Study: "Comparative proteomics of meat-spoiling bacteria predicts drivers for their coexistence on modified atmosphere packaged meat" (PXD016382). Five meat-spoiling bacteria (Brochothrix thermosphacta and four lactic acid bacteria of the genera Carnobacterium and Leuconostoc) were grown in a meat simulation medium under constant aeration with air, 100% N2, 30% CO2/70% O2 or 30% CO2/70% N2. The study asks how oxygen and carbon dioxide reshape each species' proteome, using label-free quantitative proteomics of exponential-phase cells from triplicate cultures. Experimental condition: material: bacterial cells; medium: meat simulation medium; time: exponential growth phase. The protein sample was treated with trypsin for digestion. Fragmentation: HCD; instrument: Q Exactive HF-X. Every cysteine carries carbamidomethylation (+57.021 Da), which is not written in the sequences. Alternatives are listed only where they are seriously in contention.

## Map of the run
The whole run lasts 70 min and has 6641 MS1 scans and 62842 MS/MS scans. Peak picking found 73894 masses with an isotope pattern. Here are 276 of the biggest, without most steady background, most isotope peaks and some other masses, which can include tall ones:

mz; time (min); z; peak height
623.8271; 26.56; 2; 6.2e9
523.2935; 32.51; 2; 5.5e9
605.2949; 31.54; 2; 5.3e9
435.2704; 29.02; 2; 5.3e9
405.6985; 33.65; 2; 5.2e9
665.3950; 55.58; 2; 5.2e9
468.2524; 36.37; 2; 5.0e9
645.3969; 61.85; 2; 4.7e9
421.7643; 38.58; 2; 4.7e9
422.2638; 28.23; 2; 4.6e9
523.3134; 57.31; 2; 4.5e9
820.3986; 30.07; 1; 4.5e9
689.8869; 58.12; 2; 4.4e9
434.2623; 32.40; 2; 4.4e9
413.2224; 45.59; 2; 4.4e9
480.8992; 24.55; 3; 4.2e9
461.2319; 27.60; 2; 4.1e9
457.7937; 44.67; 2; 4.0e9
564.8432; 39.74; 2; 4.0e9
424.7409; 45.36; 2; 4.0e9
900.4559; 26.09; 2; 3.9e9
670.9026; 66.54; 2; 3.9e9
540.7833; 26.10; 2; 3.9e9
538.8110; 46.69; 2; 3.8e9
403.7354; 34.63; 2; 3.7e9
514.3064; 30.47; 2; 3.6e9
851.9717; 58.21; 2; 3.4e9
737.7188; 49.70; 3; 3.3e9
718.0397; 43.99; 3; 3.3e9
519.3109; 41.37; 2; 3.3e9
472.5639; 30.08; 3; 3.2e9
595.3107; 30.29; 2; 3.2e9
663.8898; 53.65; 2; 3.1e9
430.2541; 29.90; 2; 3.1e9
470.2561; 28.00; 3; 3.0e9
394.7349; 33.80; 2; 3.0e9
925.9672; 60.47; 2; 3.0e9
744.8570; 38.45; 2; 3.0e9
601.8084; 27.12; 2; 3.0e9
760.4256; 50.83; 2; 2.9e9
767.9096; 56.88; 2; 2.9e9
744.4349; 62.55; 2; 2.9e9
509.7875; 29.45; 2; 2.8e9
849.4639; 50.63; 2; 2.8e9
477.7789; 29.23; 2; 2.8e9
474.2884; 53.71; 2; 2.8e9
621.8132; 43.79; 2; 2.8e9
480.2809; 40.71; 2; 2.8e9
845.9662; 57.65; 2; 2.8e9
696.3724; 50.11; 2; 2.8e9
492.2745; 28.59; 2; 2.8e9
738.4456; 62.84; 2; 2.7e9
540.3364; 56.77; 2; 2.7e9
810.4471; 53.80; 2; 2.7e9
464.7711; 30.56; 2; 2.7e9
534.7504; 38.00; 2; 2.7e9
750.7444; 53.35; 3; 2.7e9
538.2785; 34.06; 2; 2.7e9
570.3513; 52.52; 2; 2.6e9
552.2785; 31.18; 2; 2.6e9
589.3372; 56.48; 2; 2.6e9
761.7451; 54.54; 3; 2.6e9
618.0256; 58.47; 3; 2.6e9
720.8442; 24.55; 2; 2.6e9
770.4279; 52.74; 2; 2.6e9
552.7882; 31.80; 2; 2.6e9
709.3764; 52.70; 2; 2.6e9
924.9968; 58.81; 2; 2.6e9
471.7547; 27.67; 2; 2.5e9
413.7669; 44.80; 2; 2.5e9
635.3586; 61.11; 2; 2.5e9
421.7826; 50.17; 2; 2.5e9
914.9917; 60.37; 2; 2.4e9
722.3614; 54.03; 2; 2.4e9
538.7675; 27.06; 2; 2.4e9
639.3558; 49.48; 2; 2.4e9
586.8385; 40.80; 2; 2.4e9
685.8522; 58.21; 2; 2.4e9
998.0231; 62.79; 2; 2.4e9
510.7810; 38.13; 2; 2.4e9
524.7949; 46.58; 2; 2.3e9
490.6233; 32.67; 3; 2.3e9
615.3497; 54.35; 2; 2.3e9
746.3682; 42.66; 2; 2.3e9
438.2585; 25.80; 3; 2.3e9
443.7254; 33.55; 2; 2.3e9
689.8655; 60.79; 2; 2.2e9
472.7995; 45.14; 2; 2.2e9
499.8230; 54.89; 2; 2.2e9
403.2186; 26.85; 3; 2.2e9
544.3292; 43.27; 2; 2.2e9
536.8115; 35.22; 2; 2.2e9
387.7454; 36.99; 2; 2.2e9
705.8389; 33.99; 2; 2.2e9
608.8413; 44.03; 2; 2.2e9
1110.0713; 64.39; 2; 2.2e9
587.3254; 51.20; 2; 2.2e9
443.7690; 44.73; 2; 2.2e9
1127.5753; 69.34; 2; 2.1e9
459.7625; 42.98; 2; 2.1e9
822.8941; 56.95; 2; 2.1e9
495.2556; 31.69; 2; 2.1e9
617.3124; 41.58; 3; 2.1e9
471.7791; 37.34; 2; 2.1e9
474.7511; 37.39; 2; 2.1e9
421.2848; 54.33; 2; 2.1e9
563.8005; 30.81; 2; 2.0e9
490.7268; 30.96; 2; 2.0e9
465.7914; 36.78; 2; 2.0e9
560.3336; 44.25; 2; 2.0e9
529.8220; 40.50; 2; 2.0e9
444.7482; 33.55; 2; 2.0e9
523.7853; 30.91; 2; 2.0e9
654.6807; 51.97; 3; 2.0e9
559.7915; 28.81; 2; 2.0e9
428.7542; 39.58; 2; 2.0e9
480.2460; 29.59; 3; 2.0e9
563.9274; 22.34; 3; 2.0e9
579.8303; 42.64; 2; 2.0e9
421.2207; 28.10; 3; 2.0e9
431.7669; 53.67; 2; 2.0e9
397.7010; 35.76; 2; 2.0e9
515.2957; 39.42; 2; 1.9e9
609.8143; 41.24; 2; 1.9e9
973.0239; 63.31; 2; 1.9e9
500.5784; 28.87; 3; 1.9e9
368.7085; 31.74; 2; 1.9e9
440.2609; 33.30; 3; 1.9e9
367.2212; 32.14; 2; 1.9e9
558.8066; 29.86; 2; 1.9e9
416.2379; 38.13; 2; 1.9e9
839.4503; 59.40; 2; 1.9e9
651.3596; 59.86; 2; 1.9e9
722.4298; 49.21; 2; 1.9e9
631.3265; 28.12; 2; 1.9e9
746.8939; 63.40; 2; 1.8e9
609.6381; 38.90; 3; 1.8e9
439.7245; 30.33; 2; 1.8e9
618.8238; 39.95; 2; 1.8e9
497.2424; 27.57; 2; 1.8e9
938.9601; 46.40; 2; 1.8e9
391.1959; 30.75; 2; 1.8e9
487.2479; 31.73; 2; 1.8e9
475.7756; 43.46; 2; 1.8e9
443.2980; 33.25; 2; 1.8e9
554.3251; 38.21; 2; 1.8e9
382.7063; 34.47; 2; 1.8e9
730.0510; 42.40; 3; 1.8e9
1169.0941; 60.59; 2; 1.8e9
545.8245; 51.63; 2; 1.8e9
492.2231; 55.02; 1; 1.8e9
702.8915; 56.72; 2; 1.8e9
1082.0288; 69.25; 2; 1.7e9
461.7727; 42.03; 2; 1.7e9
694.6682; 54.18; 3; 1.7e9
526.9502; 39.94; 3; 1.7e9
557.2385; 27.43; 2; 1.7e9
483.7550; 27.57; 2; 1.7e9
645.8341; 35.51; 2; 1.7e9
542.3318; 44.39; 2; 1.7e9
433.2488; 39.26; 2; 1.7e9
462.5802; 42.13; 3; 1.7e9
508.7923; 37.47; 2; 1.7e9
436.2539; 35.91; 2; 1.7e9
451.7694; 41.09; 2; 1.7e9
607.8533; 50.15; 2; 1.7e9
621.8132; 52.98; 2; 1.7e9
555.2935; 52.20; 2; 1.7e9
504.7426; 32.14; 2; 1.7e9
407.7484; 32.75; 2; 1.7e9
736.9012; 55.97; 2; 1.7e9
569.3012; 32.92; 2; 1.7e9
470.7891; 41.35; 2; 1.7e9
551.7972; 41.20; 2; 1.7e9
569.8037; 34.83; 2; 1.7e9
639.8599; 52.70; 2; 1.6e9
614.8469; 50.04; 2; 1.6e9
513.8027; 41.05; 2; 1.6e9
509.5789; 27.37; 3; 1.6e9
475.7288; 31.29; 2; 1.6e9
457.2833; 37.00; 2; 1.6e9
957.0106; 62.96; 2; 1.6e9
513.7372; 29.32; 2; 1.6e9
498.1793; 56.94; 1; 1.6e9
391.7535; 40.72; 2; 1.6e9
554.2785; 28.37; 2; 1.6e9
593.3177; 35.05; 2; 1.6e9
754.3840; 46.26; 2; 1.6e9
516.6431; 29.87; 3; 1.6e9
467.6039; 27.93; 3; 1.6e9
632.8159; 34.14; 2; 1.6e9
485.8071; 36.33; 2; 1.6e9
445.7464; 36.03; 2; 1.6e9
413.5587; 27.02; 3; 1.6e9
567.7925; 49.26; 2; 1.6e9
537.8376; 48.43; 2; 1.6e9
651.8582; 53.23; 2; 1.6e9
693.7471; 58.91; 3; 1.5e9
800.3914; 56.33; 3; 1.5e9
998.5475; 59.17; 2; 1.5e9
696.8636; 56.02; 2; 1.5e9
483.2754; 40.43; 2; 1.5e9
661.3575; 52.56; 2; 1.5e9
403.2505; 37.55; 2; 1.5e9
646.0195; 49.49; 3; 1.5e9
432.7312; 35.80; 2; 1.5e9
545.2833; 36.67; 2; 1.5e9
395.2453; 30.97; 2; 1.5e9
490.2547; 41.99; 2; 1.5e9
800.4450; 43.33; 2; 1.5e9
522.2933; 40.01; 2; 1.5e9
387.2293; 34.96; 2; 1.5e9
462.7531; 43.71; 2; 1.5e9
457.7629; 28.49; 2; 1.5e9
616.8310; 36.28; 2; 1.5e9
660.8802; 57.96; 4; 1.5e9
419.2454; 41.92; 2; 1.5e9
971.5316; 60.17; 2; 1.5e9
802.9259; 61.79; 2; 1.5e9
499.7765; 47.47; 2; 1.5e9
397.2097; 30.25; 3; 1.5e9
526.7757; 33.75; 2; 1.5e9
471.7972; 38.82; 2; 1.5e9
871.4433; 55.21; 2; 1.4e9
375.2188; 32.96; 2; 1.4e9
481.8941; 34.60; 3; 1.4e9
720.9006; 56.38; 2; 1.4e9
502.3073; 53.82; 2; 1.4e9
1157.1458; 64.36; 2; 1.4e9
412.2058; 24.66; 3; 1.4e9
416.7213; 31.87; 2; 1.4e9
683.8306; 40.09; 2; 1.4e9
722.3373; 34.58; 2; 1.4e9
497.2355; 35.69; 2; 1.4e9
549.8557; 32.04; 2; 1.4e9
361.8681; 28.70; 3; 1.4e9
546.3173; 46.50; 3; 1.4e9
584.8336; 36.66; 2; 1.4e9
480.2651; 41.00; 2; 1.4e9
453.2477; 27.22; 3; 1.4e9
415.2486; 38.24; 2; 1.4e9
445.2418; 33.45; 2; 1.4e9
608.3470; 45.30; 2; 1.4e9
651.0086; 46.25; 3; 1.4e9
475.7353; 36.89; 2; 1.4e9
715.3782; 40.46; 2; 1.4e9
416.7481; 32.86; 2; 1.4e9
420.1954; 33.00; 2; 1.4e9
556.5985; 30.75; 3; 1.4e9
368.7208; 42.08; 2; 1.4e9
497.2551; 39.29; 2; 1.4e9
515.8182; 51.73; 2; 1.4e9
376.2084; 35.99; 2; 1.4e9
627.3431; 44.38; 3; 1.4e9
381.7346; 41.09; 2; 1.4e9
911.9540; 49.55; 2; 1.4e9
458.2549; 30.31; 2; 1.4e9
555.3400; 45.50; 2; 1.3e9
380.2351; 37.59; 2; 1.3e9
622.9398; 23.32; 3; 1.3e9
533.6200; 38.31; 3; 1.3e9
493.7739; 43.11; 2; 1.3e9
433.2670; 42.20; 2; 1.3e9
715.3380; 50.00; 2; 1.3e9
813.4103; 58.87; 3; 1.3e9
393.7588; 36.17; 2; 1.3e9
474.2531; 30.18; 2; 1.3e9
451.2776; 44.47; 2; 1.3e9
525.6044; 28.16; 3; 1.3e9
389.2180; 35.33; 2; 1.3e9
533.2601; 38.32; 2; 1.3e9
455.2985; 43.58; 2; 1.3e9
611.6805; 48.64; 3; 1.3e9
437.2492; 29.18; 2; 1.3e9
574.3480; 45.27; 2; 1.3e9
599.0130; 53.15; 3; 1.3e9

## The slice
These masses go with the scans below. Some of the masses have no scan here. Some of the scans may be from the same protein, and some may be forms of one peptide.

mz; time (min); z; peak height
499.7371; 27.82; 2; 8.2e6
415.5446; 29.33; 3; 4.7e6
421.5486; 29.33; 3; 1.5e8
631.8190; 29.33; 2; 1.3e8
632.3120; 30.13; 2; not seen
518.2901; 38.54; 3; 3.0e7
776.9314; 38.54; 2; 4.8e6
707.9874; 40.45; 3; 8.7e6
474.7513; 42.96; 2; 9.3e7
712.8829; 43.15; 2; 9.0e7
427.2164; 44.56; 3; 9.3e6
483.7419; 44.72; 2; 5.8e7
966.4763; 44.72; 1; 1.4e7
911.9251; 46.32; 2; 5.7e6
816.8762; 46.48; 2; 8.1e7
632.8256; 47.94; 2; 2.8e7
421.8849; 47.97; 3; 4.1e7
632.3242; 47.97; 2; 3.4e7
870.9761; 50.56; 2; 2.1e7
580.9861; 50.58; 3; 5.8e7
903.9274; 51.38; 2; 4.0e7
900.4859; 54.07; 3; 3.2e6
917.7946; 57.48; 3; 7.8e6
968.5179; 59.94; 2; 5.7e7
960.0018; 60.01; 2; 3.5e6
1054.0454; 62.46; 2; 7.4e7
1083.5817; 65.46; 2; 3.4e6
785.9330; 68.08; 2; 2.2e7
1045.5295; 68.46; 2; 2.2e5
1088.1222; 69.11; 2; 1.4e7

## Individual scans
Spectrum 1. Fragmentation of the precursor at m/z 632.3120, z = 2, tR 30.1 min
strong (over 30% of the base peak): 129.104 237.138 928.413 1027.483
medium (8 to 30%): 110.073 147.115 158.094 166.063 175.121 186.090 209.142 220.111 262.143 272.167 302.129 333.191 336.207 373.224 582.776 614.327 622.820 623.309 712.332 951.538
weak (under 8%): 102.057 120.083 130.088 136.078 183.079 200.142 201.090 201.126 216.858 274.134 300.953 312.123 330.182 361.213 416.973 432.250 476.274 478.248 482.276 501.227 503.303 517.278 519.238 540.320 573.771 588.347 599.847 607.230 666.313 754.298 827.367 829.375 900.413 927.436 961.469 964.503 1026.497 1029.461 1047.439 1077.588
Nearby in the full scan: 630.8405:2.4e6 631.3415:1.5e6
What each peak is: 175.121 is y1 +R; 333.191 is y3 +AS; 712.332 is y6 +YTN[+0.9840]; 827.367 is y7 +D; 928.413 is y8 +T; 1027.483 is y9 +V; 582.776 is y10++ +H; 237.138 is b2 +VH; 336.207 is b3 +V; 158.094 is y1-NH3; 573.771 is y10-H2O++; 209.142 is a2; 623.309 is precursor-H2O++; 201.126 is internal-VT; 110.073 is imm(H); 136.078 is imm(Y)
Top hit: VHVTDYTN[+0.9840]ASR (95%)
From: Glycerol kinase (glpK, A0AAW9JWM7)

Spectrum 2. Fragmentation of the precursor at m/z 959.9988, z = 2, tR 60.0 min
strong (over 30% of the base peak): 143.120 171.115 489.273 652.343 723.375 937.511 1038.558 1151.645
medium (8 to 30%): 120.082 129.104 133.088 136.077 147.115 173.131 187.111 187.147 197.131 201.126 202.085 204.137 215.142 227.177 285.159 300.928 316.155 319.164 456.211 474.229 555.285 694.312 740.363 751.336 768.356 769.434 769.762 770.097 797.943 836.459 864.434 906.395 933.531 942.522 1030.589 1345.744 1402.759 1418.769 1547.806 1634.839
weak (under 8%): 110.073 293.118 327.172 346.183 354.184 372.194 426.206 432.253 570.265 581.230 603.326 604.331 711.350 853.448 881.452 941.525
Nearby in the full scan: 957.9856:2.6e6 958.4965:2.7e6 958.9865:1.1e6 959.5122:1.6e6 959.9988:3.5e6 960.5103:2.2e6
What each peak is: 147.115 is y1 +K; 204.137 is y2 +G; 319.164 is y3 +D; 432.253 is y4 +L; 489.273 is y5 +G; 652.343 is y6 +Y; 723.375 is y7 +A; 836.459 is y8 +I; 937.511 is y9 +T; 1038.558 is y10 +T; 1151.645 is y11 +I; 1418.769 is y14 +N[-17.0265]GL; 1547.806 is y15 +E; 1634.839 is y16 +S; 171.115 is b2 +AV; 285.159 is b3 +N; 372.194 is b4 +S; 768.356 is b8; 881.452 is b9 +I; 129.104 is y1-H2O; 187.111 is y2-NH3; 354.184 is b4-H2O; 581.230 is b6-NH3; 751.336 is b8-NH3; 143.120 is a2; 740.363 is a8; 853.448 is a9; 187.147 is internal-IT-CO; 197.131 is internal-IT-H2O; 202.085 is internal-NS; 215.142 is internal-IT; 227.177 is internal-LI; 136.077 is imm(Y)
Top hit: AVNSEN[-17.0265]GLITTIAYGLDGK (75%)
From: Glycerol kinase (glpK, A0AAW9JWM7), if the peptide is right

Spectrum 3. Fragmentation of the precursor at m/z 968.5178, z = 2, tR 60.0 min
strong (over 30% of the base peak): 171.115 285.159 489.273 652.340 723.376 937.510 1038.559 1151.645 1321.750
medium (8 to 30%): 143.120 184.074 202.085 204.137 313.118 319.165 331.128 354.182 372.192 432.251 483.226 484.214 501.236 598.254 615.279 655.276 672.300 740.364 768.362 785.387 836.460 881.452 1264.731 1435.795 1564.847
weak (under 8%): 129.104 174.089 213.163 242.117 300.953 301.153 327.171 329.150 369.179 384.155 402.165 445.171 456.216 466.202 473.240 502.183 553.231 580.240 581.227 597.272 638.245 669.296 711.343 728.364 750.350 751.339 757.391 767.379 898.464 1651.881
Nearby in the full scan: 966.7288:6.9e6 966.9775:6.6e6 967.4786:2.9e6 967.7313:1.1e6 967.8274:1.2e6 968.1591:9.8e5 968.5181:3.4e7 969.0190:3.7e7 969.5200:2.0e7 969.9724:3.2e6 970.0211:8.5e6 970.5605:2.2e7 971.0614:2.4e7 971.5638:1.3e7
What each peak is: 204.137 is y2 +GK; 319.165 is y3 +D; 432.251 is y4 +L; 489.273 is y5 +G; 652.340 is y6 +Y; 723.376 is y7 +A; 836.460 is y8 +I; 937.510 is y9 +T; 1038.559 is y10 +T; 1151.645 is y11 +I; 1264.731 is y12 +L; 1321.750 is y13 +G; 1435.795 is y14 +N; 1564.847 is y15 +E; 1651.881 is y16 +S; 171.115 is b2 +AV; 285.159 is b3 +N; 372.192 is b4 +S; 501.236 is b5 +E; 615.279 is b6 +N; 672.300 is b7 +G; 785.387 is b8 +L; 129.104 is y1-H2O; 301.153 is y3-H2O; 354.182 is b4-H2O; 483.226 is b5-H2O; 484.214 is b5-NH3; 597.272 is b6-H2O; 598.254 is b6-NH3; 655.276 is b7-NH3; 767.379 is b8-H2O; 768.362 is b8-NH3; 881.452 is b9-NH3; 143.120 is a2; 473.240 is a5; 757.391 is a8; 174.089 is internal-NS-CO; 184.074 is internal-NS-H2O; 202.085 is internal-NS; 313.118 is internal-NSE-H2O; 331.128 is internal-NSE; 445.171 is internal-NSEN
Top hit: AVNSENGLITTIAYGLDGK (99%)
From: Glycerol kinase (glpK, A0AAW9JWM7)

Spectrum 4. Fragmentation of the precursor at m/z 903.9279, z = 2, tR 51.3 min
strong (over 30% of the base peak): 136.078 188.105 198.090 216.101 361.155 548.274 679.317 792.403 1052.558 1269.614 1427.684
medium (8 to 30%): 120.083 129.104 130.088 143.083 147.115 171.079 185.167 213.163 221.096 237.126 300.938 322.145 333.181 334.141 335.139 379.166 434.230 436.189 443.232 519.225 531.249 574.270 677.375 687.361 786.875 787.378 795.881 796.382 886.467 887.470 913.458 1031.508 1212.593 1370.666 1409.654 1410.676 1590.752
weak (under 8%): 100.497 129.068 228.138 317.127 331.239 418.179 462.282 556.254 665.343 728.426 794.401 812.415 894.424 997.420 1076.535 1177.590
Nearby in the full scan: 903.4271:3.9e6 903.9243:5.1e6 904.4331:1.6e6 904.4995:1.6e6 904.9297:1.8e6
What each peak is: 147.115 is y1 +K; 333.181 is y3 +GE; 434.230 is y4 +T; 548.274 is y5 +N; 679.317 is y6 +M; 792.403 is y7 +L; 1052.558 is y9 +FI; 1212.593 is y10 +C; 1269.614 is y11 +G; 1370.666 is y12 +T; 1427.684 is y13 +G; 1590.752 is y14 +Y; 795.881 is y14++; 216.101 is b2 +NT; 379.166 is b3 +Y; 436.189 is b4 +G; 129.104 is y1-H2O; 130.088 is y1-NH3; 531.249 is y5-NH3; 887.470 is y8-H2O; 786.875 is y14-H2O++; 198.090 is b2-H2O; 361.155 is b3-H2O; 418.179 is b4-H2O; 519.225 is b5-H2O; 997.420 is b9-NH3; 188.105 is a2; 894.424 is precursor-H2O++; 221.096 is internal-YG; 322.145 is internal-TYG; 120.083 is imm(F); 136.078 is imm(Y); 787.378 is y14-H2O++ 13C; 796.382 is y14++ 13C
Top hit: NTYGTGCFILMNTGEK as its M+1 isotope (99%)
From: Glycerol kinase (glpK, A0AAW9JWM7)

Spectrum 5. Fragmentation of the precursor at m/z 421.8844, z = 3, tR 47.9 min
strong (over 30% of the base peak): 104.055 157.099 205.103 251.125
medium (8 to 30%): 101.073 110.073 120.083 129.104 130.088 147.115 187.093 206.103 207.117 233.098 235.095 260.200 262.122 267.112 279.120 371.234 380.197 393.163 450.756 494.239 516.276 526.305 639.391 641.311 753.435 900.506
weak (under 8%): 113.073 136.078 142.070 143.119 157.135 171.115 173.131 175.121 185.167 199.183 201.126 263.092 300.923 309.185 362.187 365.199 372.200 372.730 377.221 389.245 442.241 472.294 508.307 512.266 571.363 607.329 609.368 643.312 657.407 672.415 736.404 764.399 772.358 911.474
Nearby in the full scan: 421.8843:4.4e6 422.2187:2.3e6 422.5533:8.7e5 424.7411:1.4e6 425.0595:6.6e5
What each peak is: 147.115 is y1 +K; 260.200 is y2 +L; 389.245 is y3 +E; 526.305 is y4 +H; 639.391 is y5 +I; 753.435 is y6 +N; 377.221 is y6++; 900.506 is y7 +F; 450.756 is y7++; 516.276 is y8++ +M; 233.098 is b2 +TM; 129.104 is y1-H2O; 130.088 is y1-NH3; 371.234 is y3-H2O; 736.404 is y6-NH3; 442.241 is y7-NH3++; 205.103 is a2; 235.095 is internal-MM-CO; 251.125 is internal-MF-CO; 262.122 is internal-FN; 263.092 is internal-MM; 267.112 is internal-HE; 279.120 is internal-MF; 362.187 is internal-IHE-H2O; 365.199 is internal-NIH; 380.197 is internal-IHE; 393.163 is internal-MFN; 494.239 is internal-NIHE; 512.266 is internal-FNIH; 104.055 is imm(M); 110.073 is imm(H); 120.083 is imm(F)
Top hit: TMMFNIHELK (99%)
From: Glycerol kinase (glpK, A0AAW9JWM7)

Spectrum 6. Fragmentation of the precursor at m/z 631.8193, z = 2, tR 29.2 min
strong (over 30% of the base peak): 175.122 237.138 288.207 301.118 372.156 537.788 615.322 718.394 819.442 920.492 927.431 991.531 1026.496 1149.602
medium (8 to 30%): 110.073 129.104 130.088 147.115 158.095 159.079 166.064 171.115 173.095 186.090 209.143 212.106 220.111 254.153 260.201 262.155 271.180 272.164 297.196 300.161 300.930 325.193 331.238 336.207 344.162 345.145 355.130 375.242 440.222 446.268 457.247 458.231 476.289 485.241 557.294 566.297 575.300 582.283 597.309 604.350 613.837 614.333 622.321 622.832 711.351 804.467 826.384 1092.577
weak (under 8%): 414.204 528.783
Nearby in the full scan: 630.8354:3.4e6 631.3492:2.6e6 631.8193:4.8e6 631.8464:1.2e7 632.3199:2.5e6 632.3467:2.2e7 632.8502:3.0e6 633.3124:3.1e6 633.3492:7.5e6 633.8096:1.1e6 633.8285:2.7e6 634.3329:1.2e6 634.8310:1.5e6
Compared with scan 1, this peptide measures about 0.99 Da lighter. Recurring here: scan 1's b2, b3 and y1. Moved by the same mass, divided by the ion's charge: scan 1's y6 to 711.351, y7 to 826.384, y8 to 927.431, y9 to 1026.496, y10++ to 582.283.
What each peak is: 175.122 is y1 +R; 262.155 is y2 +S; 711.351 is y6; 826.384 is y7 +D; 927.431 is y8 +T; 1026.496 is y9 +V; 582.283 is y10++ +H; 237.138 is b2 +VH; 336.207 is b3 +V; 158.095 is y1-NH3; 209.143 is a2; 110.073 is imm(H)
Top hit: VHVTDYTNASR (99%)
From: Glycerol kinase (glpK, A0AAW9JWM7)

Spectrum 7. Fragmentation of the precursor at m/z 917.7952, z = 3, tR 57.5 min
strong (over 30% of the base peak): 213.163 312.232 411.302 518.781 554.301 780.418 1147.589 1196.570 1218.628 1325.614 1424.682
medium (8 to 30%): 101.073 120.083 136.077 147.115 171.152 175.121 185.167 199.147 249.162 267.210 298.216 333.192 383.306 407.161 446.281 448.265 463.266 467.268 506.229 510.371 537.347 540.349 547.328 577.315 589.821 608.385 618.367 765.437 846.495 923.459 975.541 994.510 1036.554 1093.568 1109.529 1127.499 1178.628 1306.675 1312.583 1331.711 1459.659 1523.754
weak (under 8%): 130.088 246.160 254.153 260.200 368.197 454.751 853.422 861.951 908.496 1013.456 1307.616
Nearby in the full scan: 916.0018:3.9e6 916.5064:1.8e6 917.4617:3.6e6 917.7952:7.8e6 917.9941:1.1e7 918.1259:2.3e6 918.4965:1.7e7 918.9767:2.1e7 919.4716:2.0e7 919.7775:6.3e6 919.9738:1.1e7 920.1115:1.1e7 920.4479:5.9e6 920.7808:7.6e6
What each peak is: 147.115 is y1 +K; 260.200 is y2 +I; 448.265 is y4 +GM; 577.315 is y5 +E; 853.422 is y7 +FE; 1013.456 is y8 +C; 1127.499 is y9 +N; 1312.583 is y11 +GQ; 1459.659 is y12 +F; 537.347 is b6; 608.385 is b7 +A; 908.496 is b10 +GDQ; 1036.554 is b11 +Q; 1178.628 is b13 +AA; 130.088 is y1-NH3; 101.073 is imm(Q); 120.083 is imm(F)
Top hit: VPIAGVAGDQQAALFGQNCFEEGMIK as its M+1 isotope (98%)
From: Glycerol kinase (glpK, A0AAW9JWM7)

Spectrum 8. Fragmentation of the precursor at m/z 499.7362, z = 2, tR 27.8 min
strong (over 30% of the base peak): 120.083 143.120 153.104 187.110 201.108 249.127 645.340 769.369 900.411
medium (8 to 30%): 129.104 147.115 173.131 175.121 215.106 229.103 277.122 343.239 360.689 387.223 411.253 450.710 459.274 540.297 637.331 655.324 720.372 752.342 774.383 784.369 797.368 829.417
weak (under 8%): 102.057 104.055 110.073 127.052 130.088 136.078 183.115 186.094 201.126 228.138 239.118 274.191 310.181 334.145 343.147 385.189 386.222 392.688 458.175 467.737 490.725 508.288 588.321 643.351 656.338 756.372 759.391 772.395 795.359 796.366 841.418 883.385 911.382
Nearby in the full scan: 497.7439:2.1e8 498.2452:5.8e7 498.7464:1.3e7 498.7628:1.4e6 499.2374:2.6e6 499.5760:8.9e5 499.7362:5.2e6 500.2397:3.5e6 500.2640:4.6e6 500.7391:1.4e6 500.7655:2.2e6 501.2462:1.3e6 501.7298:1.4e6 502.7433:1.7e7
What each peak is: 147.115 is y1 +K; 508.288 is y4 +TM[+15.9949]I; 637.331 is y5 +E; 784.369 is y6 +M[+15.9949]; 392.688 is y6++; 215.106 is b2 +DV; 129.104 is y1-H2O; 130.088 is y1-NH3; 343.239 is y3-CH4SO; 720.372 is y6-CH4SO; 360.689 is y6-CH4SO++; 187.110 is a2; 334.145 is a3; 467.737 is precursor-CH4SO++; 102.057 is imm(E); 104.055 is imm(M)
Top hit: DVM[+15.9949]ETM[+15.9949]IK (90%)
From: a variant or close relative of Glycerol kinase (glpK, A0AAW9JWM7)

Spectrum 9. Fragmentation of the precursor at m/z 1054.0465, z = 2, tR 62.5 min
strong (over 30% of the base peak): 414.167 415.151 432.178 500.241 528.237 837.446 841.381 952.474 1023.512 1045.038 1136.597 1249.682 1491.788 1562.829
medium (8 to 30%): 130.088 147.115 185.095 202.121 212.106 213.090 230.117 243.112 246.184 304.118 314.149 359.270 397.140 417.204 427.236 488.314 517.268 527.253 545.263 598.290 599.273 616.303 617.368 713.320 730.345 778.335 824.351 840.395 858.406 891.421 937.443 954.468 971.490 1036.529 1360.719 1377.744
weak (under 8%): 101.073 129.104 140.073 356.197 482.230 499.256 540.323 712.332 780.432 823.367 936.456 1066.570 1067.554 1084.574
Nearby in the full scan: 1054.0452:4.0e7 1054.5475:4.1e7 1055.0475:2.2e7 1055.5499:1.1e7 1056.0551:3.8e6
What each peak is: 147.115 is y1 +K; 246.184 is y2 +V; 359.270 is y3 +L; 488.314 is y4 +E; 837.446 is y7 +GYE; 952.474 is y8 +D; 1023.512 is y9 +A; 1136.597 is y10 +I; 1249.682 is y11 +I; 1377.744 is y12 +Q; 1491.788 is y13 +N; 1562.829 is y14 +A; 230.117 is b2 +QT; 432.178 is b4 +SD; 545.263 is b5 +I; 616.303 is b6 +A; 730.345 is b7 +N; 858.406 is b8 +Q; 971.490 is b9 +I; 1084.574 is b10 +I; 129.104 is y1-H2O; 130.088 is y1-NH3; 1360.719 is y12-NH3; 212.106 is b2-H2O; 213.090 is b2-NH3; 414.167 is b4-H2O; 415.151 is b4-NH3; 527.253 is b5-H2O; 528.237 is b5-NH3; 598.290 is b6-H2O; 599.273 is b6-NH3; 712.332 is b7-H2O; 713.320 is b7-NH3; 840.395 is b8-H2O; 841.381 is b8-NH3; 954.468 is b9-NH3; 1066.570 is b10-H2O; 1067.554 is b10-NH3; 101.073 is a1; 202.121 is a2; 517.268 is a5; 1045.038 is precursor-H2O++; 243.112 is internal-NQ; 304.118 is internal-TSD; 314.149 is internal-ANQ; 356.197 is internal-NQI; 417.204 is internal-TSDI; 427.236 is internal-IANQ
Top hit: QTSDIANQIIADGYEELVK (99%)
From: Glycerol kinase (glpK, A0AAW9JWM7)

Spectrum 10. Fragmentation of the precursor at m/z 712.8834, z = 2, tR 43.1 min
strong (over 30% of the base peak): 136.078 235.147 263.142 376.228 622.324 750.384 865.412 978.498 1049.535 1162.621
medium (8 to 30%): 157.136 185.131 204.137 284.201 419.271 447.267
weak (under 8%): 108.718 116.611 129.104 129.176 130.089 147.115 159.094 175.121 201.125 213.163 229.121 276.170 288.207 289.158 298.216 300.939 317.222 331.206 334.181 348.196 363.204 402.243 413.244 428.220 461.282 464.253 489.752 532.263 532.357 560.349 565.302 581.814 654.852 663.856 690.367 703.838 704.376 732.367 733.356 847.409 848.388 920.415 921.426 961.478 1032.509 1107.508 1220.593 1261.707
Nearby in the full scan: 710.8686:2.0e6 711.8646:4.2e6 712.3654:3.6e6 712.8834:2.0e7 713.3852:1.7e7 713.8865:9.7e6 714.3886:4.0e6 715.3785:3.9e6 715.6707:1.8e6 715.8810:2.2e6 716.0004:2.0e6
What each peak is: 175.121 is y1 +R; 276.170 is y2 +T; 363.204 is y3 +S; 464.253 is y4 +T; 565.302 is y5 +T; 622.324 is y6 +G; 750.384 is y7 +Q; 865.412 is y8 +D; 978.498 is y9 +I; 489.752 is y9++; 1049.535 is y10 +A; 1162.621 is y11 +L; 581.814 is y11++; 263.142 is b2 +YV; 376.228 is b3 +L; 447.267 is b4 +A; 560.349 is b5 +I; 732.367 is y7-H2O; 733.356 is y7-NH3; 847.409 is y8-H2O; 848.388 is y8-NH3; 961.478 is y9-NH3; 1032.509 is y10-NH3; 235.147 is a2; 419.271 is a4; 532.357 is a5; 157.136 is internal-LA-CO; 185.131 is internal-LA; 201.125 is internal-ID-CO; 213.163 is internal-VL; 229.121 is internal-ID; 284.201 is internal-VLA; 298.216 is internal-LAI; 413.244 is internal-LAID; 428.220 is internal-AIDQ; 136.078 is imm(Y)
Top hit: YVLAIDQGTTSTR (99%)
From: Glycerol kinase (glpK, A0AAW9JWM7)

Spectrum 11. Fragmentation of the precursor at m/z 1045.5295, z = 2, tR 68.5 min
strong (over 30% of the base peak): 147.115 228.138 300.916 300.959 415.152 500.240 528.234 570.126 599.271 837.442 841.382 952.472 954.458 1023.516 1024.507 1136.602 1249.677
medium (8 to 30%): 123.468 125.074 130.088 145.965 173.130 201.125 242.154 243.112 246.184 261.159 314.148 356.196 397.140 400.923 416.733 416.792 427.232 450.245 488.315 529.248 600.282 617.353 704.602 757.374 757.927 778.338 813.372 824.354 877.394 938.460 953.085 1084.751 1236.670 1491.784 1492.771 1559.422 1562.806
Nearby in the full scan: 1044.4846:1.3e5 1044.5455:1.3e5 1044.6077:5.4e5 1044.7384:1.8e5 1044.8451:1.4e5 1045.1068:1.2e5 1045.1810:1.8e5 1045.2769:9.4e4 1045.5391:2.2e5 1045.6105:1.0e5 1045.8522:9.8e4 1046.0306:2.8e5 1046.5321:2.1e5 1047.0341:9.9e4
Compared with scan 9, the neutral mass is about 17.03 Da lighter. The peaks in common include that scan's y4, y7, y8, y9, y10, y11, y13 and y14. Shifted by that mass: scan 9's b4 to 415.152, b5 to 528.234, b6 to 599.271, b8 to 841.382, b9 to 954.458.
What each peak is: 147.115 is y1 +K; 246.184 is y2 +V; 488.315 is y4 +EL; 617.353 is y5 +E; 837.442 is y7 +GY; 952.472 is y8 +D; 1023.516 is y9 +A; 1136.602 is y10 +I; 1249.677 is y11 +I; 1491.784 is y13 +NQ; 1562.806 is y14 +A; 415.152 is b4; 528.234 is b5 +I; 599.271 is b6 +A; 841.382 is b8 +NQ; 954.458 is b9 +I; 130.088 is y1-NH3; 397.140 is b4-H2O; 824.354 is b8-NH3; 500.240 is a5; 242.154 is internal-QI; 243.112 is internal-NQ; 314.148 is internal-ANQ; 356.196 is internal-NQI; 427.232 is internal-IANQ
Top hit: [-17.0265]-QTSDIANQIIADGYEELVK (99%)
From: Glycerol kinase (glpK, A0AAW9JWM7)

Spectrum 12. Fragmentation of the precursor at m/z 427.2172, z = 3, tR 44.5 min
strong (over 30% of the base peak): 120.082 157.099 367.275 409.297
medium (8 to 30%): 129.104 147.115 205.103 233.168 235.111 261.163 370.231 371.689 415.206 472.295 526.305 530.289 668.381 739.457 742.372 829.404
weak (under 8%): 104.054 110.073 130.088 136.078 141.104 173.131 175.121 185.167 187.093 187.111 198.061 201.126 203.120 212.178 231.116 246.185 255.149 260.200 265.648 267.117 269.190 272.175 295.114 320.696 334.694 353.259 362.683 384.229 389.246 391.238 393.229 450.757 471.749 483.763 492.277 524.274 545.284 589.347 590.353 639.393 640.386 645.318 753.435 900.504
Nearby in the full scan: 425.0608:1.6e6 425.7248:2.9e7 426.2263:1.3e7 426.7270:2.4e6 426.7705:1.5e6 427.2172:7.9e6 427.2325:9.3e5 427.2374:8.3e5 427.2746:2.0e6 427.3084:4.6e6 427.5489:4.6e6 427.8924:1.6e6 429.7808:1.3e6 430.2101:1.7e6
Compared with scan 5, this peptide measures about 16.00 Da heavier. Shared peaks include scan 5's y1, y2, y3, y4, y5, y6, y7 and y7++. Moved by the same mass, divided by the ion's charge: scan 5's y8++ to 524.274.
What each peak is: 147.115 is y1 +K; 260.200 is y2 +L; 389.246 is y3 +E; 526.305 is y4 +H; 639.393 is y5 +I; 753.435 is y6 +N; 900.504 is y7 +F; 450.757 is y7++; 524.274 is y8++ +M[+15.9949]; 129.104 is y1-H2O; 130.088 is y1-NH3; 492.277 is y8-CH4SO++; 205.103 is a2; 104.054 is imm(M); 110.073 is imm(H); 120.082 is imm(F)
Top hit: TMM[+15.9949]FNIHELK (95%)
From: Glycerol kinase (glpK, A0AAW9JWM7)

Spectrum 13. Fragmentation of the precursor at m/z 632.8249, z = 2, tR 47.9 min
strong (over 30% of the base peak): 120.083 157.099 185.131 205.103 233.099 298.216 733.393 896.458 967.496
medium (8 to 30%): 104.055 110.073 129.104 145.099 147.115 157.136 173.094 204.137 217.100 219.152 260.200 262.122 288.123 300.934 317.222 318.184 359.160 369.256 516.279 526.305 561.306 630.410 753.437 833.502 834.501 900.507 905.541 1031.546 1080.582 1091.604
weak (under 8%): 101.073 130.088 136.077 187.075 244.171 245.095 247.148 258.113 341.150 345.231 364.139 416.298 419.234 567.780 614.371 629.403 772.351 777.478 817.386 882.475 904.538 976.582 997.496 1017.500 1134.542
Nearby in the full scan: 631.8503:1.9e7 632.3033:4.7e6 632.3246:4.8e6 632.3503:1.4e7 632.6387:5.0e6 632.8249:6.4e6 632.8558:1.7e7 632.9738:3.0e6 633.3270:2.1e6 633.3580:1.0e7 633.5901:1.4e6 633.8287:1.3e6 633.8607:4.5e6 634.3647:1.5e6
What each peak is: 147.115 is y1 +K; 260.200 is y2 +L; 526.305 is y4 +HE; 753.437 is y6 +NI; 900.507 is y7 +F; 1031.546 is y8 +M; 516.279 is y8++; 233.099 is b2 +TM; 364.139 is b3 +M; 129.104 is y1-H2O; 130.088 is y1-NH3; 205.103 is a2; 104.055 is imm(M); 110.073 is imm(H); 120.083 is imm(F)
Top hit: TMMFNIHELK as its M+1 isotope (99%)
From: Glycerol kinase (glpK, A0AAW9JWM7)

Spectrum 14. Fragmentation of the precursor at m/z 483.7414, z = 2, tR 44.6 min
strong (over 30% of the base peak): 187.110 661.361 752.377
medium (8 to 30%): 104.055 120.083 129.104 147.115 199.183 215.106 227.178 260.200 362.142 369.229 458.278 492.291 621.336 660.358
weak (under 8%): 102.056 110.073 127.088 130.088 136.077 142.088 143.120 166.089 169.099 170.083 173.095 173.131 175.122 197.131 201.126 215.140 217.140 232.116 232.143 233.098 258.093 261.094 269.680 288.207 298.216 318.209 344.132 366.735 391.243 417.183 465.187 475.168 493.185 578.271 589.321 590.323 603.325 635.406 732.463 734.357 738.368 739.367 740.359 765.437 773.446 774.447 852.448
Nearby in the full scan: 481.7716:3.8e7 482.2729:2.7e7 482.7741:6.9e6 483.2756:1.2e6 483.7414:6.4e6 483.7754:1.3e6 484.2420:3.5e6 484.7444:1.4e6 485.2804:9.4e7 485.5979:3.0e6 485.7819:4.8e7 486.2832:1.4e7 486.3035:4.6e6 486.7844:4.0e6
Relative to scan 8, this peptide measures about 31.99 Da lighter. Recurring here: that scan's b2 and y1. Moved by the same mass: that scan's y6 to 752.377.
What each peak is: 147.115 is y1 +K; 260.200 is y2 +I; 391.243 is y3 +M; 492.291 is y4 +T; 621.336 is y5 +E; 752.377 is y6 +M; 215.106 is b2 +DV; 129.104 is y1-H2O; 130.088 is y1-NH3; 603.325 is y5-H2O; 187.110 is a2; 233.098 is internal-TM; 261.094 is internal-ME; 344.132 is internal-MET-H2O; 362.142 is internal-MET; 493.185 is internal-METM; 102.056 is imm(E); 104.055 is imm(M)
Top hit: DVMETMIK (99%)
From: a variant or close relative of Glycerol kinase (glpK, A0AAW9JWM7)

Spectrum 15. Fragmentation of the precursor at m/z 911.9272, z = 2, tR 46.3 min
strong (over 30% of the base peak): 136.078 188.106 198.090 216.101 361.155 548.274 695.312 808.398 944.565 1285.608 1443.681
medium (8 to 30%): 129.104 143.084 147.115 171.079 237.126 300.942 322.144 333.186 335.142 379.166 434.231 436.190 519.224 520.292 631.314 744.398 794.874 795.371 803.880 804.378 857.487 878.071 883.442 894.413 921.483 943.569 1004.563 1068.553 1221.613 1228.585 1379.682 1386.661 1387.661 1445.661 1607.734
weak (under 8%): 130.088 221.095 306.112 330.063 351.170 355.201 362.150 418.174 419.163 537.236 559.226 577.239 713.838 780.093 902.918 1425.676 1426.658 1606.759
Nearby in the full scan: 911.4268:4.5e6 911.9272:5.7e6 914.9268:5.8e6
What each peak is: 147.115 is y1 +K; 434.231 is y4 +TGE; 548.274 is y5 +N; 695.312 is y6 +M[+15.9949]; 808.398 is y7 +L; 921.483 is y8 +I; 1068.553 is y9 +F; 1228.585 is y10 +C; 1285.608 is y11 +G; 1386.661 is y12 +T; 1443.681 is y13 +G; 1606.759 is y14 +Y; 803.880 is y14++; 216.101 is b2 +NT; 379.166 is b3 +Y; 436.190 is b4 +G; 537.236 is b5 +T; 129.104 is y1-H2O; 130.088 is y1-NH3; 631.314 is y6-CH4SO; 744.398 is y7-CH4SO; 857.487 is y8-CH4SO; 1221.613 is y11-CH4SO; 1379.682 is y13-CH4SO; 1425.676 is y13-H2O; 1426.658 is y13-NH3; 794.874 is y14-H2O++; 198.090 is b2-H2O; 361.155 is b3-H2O; 418.174 is b4-H2O; 419.163 is b4-NH3; 519.224 is b5-H2O; 188.106 is a2; 351.170 is a3; 902.918 is precursor-NH3++; 221.095 is internal-YG; 322.144 is internal-TYG; 136.078 is imm(Y); 795.371 is y14-H2O++ 13C; 804.378 is y14++ 13C; 1387.661 is y12 13C
Top hit: NTYGTGCFILM[+15.9949]NTGEK as its M+1 isotope (99%)
From: Glycerol kinase (glpK, A0AAW9JWM7)

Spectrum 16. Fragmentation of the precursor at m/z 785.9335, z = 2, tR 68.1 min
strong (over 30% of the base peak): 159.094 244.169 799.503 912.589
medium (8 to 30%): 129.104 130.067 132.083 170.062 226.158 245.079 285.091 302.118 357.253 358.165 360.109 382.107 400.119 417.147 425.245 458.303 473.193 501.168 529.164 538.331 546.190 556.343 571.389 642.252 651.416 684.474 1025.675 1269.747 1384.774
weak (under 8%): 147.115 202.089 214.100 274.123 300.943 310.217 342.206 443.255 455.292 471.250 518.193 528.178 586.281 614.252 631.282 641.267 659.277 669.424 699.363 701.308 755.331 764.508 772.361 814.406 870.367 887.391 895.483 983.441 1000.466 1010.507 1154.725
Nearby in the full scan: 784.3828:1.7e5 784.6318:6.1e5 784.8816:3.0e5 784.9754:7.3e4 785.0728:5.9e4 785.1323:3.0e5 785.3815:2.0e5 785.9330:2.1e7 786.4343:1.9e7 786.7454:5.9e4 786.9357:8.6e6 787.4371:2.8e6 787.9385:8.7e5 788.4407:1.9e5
What each peak is: 147.115 is y1 +K; 244.169 is y2 +P; 357.253 is y3 +I; 458.303 is y4 +T; 571.389 is y5 +L; 684.474 is y6 +I; 799.503 is y7 +D; 912.589 is y8 +L; 1025.675 is y9 +L; 1154.725 is y10 +E; 1269.747 is y11 +D; 1384.774 is y12 +D; 302.118 is b2 +WD; 417.147 is b3 +D; 546.190 is b4 +E; 659.277 is b5 +L; 772.361 is b6 +L; 887.391 is b7 +D; 129.104 is y1-H2O; 226.158 is y2-H2O; 528.178 is b4-H2O; 641.267 is b5-H2O; 274.123 is a2; 518.193 is a4; 631.282 is a5; 245.079 is internal-DE; 342.206 is internal-LLD; 358.165 is internal-DEL; 360.109 is internal-DDE; 443.255 is internal-DILT; 455.292 is internal-LLDI; 471.250 is internal-DELL; 473.193 is internal-DDEL; 159.094 is imm(W)
Top hit: WDDELLDILTIPK (99%)
From: Glycerol kinase (glpK, A0AAW9JWM7)

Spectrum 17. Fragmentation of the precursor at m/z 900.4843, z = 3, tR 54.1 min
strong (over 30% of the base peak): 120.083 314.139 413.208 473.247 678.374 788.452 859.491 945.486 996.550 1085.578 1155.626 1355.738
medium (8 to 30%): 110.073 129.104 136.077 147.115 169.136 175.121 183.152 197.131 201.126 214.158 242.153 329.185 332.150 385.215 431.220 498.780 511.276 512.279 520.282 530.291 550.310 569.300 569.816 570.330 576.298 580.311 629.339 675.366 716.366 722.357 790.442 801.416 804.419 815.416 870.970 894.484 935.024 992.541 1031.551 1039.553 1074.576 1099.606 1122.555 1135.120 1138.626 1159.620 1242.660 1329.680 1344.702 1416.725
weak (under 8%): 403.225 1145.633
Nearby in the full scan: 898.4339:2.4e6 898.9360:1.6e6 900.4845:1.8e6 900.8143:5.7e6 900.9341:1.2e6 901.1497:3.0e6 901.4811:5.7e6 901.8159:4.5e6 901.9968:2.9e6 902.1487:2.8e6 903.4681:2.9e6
What each peak is: 175.121 is y1 +R; 576.298 is y4 +WQS; 675.366 is y5 +V; 788.452 is y6 +L; 859.491 is y7 +A; 996.550 is y8 +H; 498.780 is y8++; 1159.620 is y9 +Y; 580.311 is y9++; 1355.738 is y11 +PV; 678.374 is y11++; 870.970 is y15++; 935.024 is y16++ +K; 992.541 is y17++ +D; 1085.578 is y18++ +W; 1135.120 is y19++ +V; 332.150 is b3 +ETT; 431.220 is b4 +V; 530.291 is b5 +V; 716.366 is b6 +W; 1344.702 is b12; 1155.626 is b20++; 329.185 is y5-H2O++; 314.139 is b3-H2O; 413.208 is b4-H2O; 512.279 is b5-H2O; 403.225 is a4; 894.484 is precursor-H2O+++; 169.136 is internal-PV-CO; 197.131 is internal-PV; 201.126 is internal-TV; 110.073 is imm(H); 136.077 is imm(Y)
Top hit: ETTVVWDKNTGLPVYHALVWQSR (99%)
From: Glycerol kinase (glpK, A0AAW9JWM7)

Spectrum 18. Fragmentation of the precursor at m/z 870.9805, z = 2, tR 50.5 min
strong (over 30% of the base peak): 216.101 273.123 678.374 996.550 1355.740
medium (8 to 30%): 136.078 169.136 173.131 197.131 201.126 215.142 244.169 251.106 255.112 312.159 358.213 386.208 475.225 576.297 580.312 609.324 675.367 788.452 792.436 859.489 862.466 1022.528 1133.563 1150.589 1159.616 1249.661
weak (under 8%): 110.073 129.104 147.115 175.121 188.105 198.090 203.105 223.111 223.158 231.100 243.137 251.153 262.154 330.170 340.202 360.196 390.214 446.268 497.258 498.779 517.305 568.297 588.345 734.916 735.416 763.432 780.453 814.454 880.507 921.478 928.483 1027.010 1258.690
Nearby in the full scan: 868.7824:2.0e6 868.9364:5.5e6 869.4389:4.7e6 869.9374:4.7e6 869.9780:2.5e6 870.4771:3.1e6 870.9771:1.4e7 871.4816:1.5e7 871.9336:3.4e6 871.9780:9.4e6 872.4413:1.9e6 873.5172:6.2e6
Against scan 17, this peptide measures about 958.48 Da lighter. Shared peaks include scan 17's y6, y7, y8, y8++, y9, y9++, y11 and y11++. Moved by the same mass: scan 17's b12 to 386.208 (b4 here).
What each peak is: 175.121 is y1 +R; 262.154 is y2 +S; 390.214 is y3 +Q; 576.297 is y4 +W; 675.367 is y5 +V; 788.452 is y6 +L; 859.489 is y7 +A; 996.550 is y8 +H; 498.779 is y8++; 1159.616 is y9 +Y; 580.312 is y9++; 1258.690 is y10 +V; 1355.740 is y11 +P; 678.374 is y11++; 734.916 is y12++ +L; 763.432 is y13++ +G; 216.101 is b2 +NT; 273.123 is b3 +G; 386.208 is b4 +L; 198.090 is b2-H2O; 255.112 is b3-H2O; 188.105 is a2; 358.213 is a4; 862.466 is precursor-NH3++; 169.136 is internal-PV-CO; 197.131 is internal-PV; 360.196 is internal-PVY; 497.258 is internal-PVYH; 568.297 is internal-PVYHA; 110.073 is imm(H); 136.078 is imm(Y)
Top hit: NTGLPVYHALVWQSR (90%)
From: Glycerol kinase (glpK, A0AAW9JWM7)
Probably mixed in: EISYVQTEGFAAGELK, charge 2, m/z 871.45; its peaks: 147.115 is y1; 243.137 is b2; 330.170 is b3; 446.268 is y4; 517.305 is y5; 588.345 is y6; 735.416 is y7; 792.436 is y8; 921.478 is y9; 1022.528 is y10; 1150.589 is y11; 1249.661 is y12

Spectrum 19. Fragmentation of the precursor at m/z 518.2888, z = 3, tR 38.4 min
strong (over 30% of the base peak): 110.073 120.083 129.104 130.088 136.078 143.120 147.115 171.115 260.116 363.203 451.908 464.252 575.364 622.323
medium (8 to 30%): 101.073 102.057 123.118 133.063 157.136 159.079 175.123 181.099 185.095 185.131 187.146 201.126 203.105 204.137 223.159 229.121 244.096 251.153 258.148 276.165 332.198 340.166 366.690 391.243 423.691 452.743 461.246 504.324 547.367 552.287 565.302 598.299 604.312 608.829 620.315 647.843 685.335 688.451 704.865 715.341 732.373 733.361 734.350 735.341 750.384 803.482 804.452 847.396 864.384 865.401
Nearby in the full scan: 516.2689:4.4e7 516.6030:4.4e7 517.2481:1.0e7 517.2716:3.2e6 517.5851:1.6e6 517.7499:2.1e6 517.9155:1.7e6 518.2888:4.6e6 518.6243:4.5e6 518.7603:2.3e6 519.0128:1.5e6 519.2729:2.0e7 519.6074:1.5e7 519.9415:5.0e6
Against scan 10, this peptide measures about 128.09 Da heavier. The peaks in common include scan 10's y1, y3, y4, y5, y6, y7 and y8. Moved by the same mass: that scan's b2 to 391.243 (b3 here), b3 to 504.324 (b4 here), b4 to 575.364 (b5 here), b5 to 688.451 (b6 here).
What each peak is: 175.123 is y1 +R; 363.203 is y3 +ST; 464.252 is y4 +T; 565.302 is y5 +T; 622.323 is y6 +G; 750.384 is y7 +Q; 865.401 is y8 +D; 391.243 is b3 +KYV; 504.324 is b4 +L; 575.364 is b5 +A; 688.451 is b6 +I; 803.482 is b7 +D; 604.312 is y6-H2O; 732.373 is y7-H2O; 733.361 is y7-NH3; 366.690 is y7-H2O++; 847.396 is y8-H2O; 547.367 is a5; 101.073 is imm(Q); 136.078 is imm(Y)
Top hit: KYVLAIDQGTTSTR (99%)
From: Glycerol kinase (glpK, A0AAW9JWM7)

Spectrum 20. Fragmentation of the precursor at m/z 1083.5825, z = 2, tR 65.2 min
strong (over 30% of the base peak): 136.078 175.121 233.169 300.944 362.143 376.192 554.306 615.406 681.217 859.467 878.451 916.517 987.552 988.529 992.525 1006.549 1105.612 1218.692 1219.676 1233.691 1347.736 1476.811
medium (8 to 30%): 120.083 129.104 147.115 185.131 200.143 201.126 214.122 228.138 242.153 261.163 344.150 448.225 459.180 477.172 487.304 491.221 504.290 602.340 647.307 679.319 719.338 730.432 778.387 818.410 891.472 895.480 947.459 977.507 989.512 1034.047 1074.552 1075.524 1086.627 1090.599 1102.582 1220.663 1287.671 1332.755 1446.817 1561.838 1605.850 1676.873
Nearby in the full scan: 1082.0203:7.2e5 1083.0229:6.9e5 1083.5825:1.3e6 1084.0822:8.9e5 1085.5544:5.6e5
What each peak is: 175.121 is y1 +R; 602.340 is y4 +QWL; 859.467 is y7 +SAV; 916.517 is y8 +G; 987.552 is y9 +A; 1086.627 is y10 +V; 1233.691 is y11 +F; 1332.755 is y12 +V; 1476.811 is y14 +GS; 1605.850 is y15 +E; 895.480 is y17++ +AL; 1034.047 is y19++ +NY; 214.122 is b2 +VN; 448.225 is b4 +YA; 1074.552 is precursor-H2O++; 228.138 is internal-VAG; 120.083 is imm(F); 136.078 is imm(Y)
Top hit: VNYALEGSVFVAGSAVQWLR (99%)
From: Glycerol kinase (glpK, A0AAW9JWM7)
Probably mixed in: KLFDLDDVELVFEDQALR, charge 2, m/z 1083.08; its peaks: 487.304 is y4; 504.290 is b4; 878.451 is y7; 1090.599 is y9

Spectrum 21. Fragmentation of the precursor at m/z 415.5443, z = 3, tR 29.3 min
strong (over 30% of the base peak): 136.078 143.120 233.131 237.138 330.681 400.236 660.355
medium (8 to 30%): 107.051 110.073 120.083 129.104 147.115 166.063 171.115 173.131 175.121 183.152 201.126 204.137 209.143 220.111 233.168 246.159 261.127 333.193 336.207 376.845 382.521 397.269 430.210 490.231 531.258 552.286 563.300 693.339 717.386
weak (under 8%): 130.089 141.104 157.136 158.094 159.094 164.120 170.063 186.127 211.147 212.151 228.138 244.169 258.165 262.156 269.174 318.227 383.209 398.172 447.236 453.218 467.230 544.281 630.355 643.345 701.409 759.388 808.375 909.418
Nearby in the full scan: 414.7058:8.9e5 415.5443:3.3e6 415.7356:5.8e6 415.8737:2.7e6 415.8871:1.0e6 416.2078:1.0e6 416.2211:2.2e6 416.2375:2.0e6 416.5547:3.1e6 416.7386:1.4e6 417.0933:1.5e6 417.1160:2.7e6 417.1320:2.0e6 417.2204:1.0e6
Against scan 6, the neutral mass is about 18.01 Da lighter. The peaks in common include that scan's b2, b3, y1 and y2. Shifted by that mass: scan 6's y6 to 693.339, y7 to 808.375, y8 to 909.418.
What each peak is: 175.121 is y1 +R; 262.156 is y2 +S; 333.193 is y3 +A; 447.236 is y4 +N; 693.339 is y6 +YT[-18.0106]; 808.375 is y7 +D; 909.418 is y8 +T; 382.521 is y10+++ +HV; 237.138 is b2 +VH; 336.207 is b3 +V; 552.286 is b5 +TD; 158.094 is y1-NH3; 430.210 is y4-NH3; 209.143 is a2; 453.218 is internal-HVTD; 110.073 is imm(H); 136.078 is imm(Y)
Top hit: VHVTDYT[-18.0106]NASR (65%); else VHVTD[-18.0106]YTNASR (10%)
Too few site-determining ions to place the modification firmly.
From: Glycerol kinase (glpK, A0AAW9JWM7), if the peptide is right

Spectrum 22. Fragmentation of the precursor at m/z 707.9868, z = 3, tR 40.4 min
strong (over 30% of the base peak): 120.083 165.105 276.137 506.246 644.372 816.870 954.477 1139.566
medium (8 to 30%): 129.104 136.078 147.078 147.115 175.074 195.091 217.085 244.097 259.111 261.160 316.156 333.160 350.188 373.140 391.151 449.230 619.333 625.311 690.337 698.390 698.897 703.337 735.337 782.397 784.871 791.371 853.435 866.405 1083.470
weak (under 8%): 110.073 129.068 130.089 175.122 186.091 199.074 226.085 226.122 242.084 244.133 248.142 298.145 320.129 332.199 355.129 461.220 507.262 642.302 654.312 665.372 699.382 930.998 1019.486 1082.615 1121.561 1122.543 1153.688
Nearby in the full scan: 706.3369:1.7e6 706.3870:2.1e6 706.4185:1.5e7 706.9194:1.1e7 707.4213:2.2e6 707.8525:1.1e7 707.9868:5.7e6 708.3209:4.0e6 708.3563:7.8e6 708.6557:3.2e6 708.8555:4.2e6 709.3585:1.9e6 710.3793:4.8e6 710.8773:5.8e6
What each peak is: 175.122 is y1 +R; 654.312 is y5; 791.371 is y6 +H; 642.302 is y10++; 735.337 is y12++ +GE; 816.870 is y13++ +Y; 866.405 is y14++ +V; 175.074 is b2 +SS; 391.151 is b4 +SE; 1019.486 is y8-CH4SO; 703.337 is y12-CH4SO++; 784.871 is y13-CH4SO++; 244.097 is b3-H2O; 373.140 is b4-H2O; 147.078 is a2; 298.145 is internal-SEV-H2O; 316.156 is internal-SEV; 110.073 is imm(H); 120.083 is imm(F); 136.078 is imm(Y)
Top hit: SSSEVYGETVEYHM[+15.9949]FGQR (99%)
From: Glycerol kinase (glpK, A0AAW9JWM7)
Probably mixed in: FQGQTAYLGGMNK, charge 2, m/z 707.85; its peaks: 147.115 is y1; 261.160 is y2; 276.137 is b2; 333.160 is b3; 461.220 is b4; 506.246 is y5; 619.333 is y6; 782.397 is y7; 853.435 is y8; 1139.566 is y11

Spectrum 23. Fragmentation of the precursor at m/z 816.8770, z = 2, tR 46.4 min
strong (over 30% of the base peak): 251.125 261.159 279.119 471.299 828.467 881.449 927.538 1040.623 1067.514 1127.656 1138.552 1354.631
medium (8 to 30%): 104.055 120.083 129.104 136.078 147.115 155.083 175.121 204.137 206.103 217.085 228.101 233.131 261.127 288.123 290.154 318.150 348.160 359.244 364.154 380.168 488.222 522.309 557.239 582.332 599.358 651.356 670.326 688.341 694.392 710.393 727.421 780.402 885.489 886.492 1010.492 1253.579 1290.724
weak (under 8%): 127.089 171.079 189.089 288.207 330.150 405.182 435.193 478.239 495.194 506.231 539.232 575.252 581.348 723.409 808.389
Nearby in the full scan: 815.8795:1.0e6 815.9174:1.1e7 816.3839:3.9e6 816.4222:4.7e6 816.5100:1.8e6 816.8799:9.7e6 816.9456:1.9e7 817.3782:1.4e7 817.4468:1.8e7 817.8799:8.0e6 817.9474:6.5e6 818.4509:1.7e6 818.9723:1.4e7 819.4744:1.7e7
What each peak is: 175.121 is y1 +R; 288.207 is y2 +L; 359.244 is y3 +A; 522.309 is y4 +Y; 651.356 is y5 +E; 780.402 is y6 +E; 881.449 is y7 +T; 1010.492 is y8 +E; 1067.514 is y9 +G; 1138.552 is y10 +A; 1253.579 is y11 +D; 1354.631 is y12 +T; 279.119 is b2 +MF; 380.168 is b3 +T; 495.194 is b4 +D; 251.125 is a2; 288.123 is internal-TDA; 364.154 is internal-FTD; 435.193 is internal-FTDA; 104.055 is imm(M); 120.083 is imm(F); 136.078 is imm(Y)
Top hit: MFTDAGETEEYALR (99%)
From: Glycerol kinase (glpK, A0AAW9JWM7)
Probably mixed in: STGPYSLVTQQPLGGK, charge 2, m/z 816.95; its peaks: 147.115 is y1; 189.089 is b2; 204.137 is y2; 261.159 is y3; 471.299 is y5; 506.231 is b5; 599.358 is y6; 727.421 is y7; 828.467 is y8; 927.538 is y9; 1040.623 is y10; 1127.656 is y11; 1290.724 is y12

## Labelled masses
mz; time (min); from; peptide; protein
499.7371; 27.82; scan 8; DVM[+15.9949]ETM[+15.9949]IK; a variant or close relative of glpK
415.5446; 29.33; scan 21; VHVTDYT[-18.0106]NASR (uncertain); glpK, if the peptide is right
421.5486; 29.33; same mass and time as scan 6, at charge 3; VHVTDYTNASR; glpK
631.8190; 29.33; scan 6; VHVTDYTNASR; glpK
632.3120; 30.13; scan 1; VHVTDYTN[+0.9840]ASR; glpK
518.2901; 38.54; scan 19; KYVLAIDQGTTSTR; glpK
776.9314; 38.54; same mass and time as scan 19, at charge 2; KYVLAIDQGTTSTR; glpK
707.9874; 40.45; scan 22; SSSEVYGETVEYHM[+15.9949]FGQR; glpK
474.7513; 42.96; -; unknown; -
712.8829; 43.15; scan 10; YVLAIDQGTTSTR; glpK
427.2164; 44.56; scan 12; TMM[+15.9949]FNIHELK; glpK
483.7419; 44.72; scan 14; DVMETMIK; a variant or close relative of glpK
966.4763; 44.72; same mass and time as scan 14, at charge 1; DVMETMIK; a variant or close relative of glpK
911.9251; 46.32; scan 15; NTYGTGCFILM[+15.9949]NTGEK as its M+1 isotope; glpK
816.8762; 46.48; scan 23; MFTDAGETEEYALR; glpK
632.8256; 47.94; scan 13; TMMFNIHELK as its M+1 isotope; glpK
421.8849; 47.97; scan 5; TMMFNIHELK; glpK
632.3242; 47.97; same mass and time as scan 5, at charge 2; TMMFNIHELK; glpK
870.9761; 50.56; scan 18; NTGLPVYHALVWQSR; glpK
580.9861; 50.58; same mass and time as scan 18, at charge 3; NTGLPVYHALVWQSR; glpK
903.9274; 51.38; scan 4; NTYGTGCFILMNTGEK as its M+1 isotope; glpK
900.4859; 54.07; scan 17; ETTVVWDKNTGLPVYHALVWQSR; glpK
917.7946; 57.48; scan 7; VPIAGVAGDQQAALFGQNCFEEGMIK as its M+1 isotope; glpK
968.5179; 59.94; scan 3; AVNSENGLITTIAYGLDGK; glpK
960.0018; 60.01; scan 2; AVNSEN[-17.0265]GLITTIAYGLDGK (uncertain); glpK, if the peptide is right
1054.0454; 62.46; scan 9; QTSDIANQIIADGYEELVK; glpK
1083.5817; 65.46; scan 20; VNYALEGSVFVAGSAVQWLR; glpK
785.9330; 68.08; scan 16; WDDELLDILTIPK; glpK
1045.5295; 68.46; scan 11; [-17.0265]-QTSDIANQIIADGYEELVK; glpK
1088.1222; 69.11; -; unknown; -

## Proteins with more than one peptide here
- Scans 1, 3, 4, 5, 6, 7, 8, 9, 10, 11, 12, 13, 14, 15, 16, 17, 18, 19, 20, 22 and 23: 15 peptides of Glycerol kinase (glpK, A0AAW9JWM7) or of its close relatives. Scans 2 and 21 may belong here too.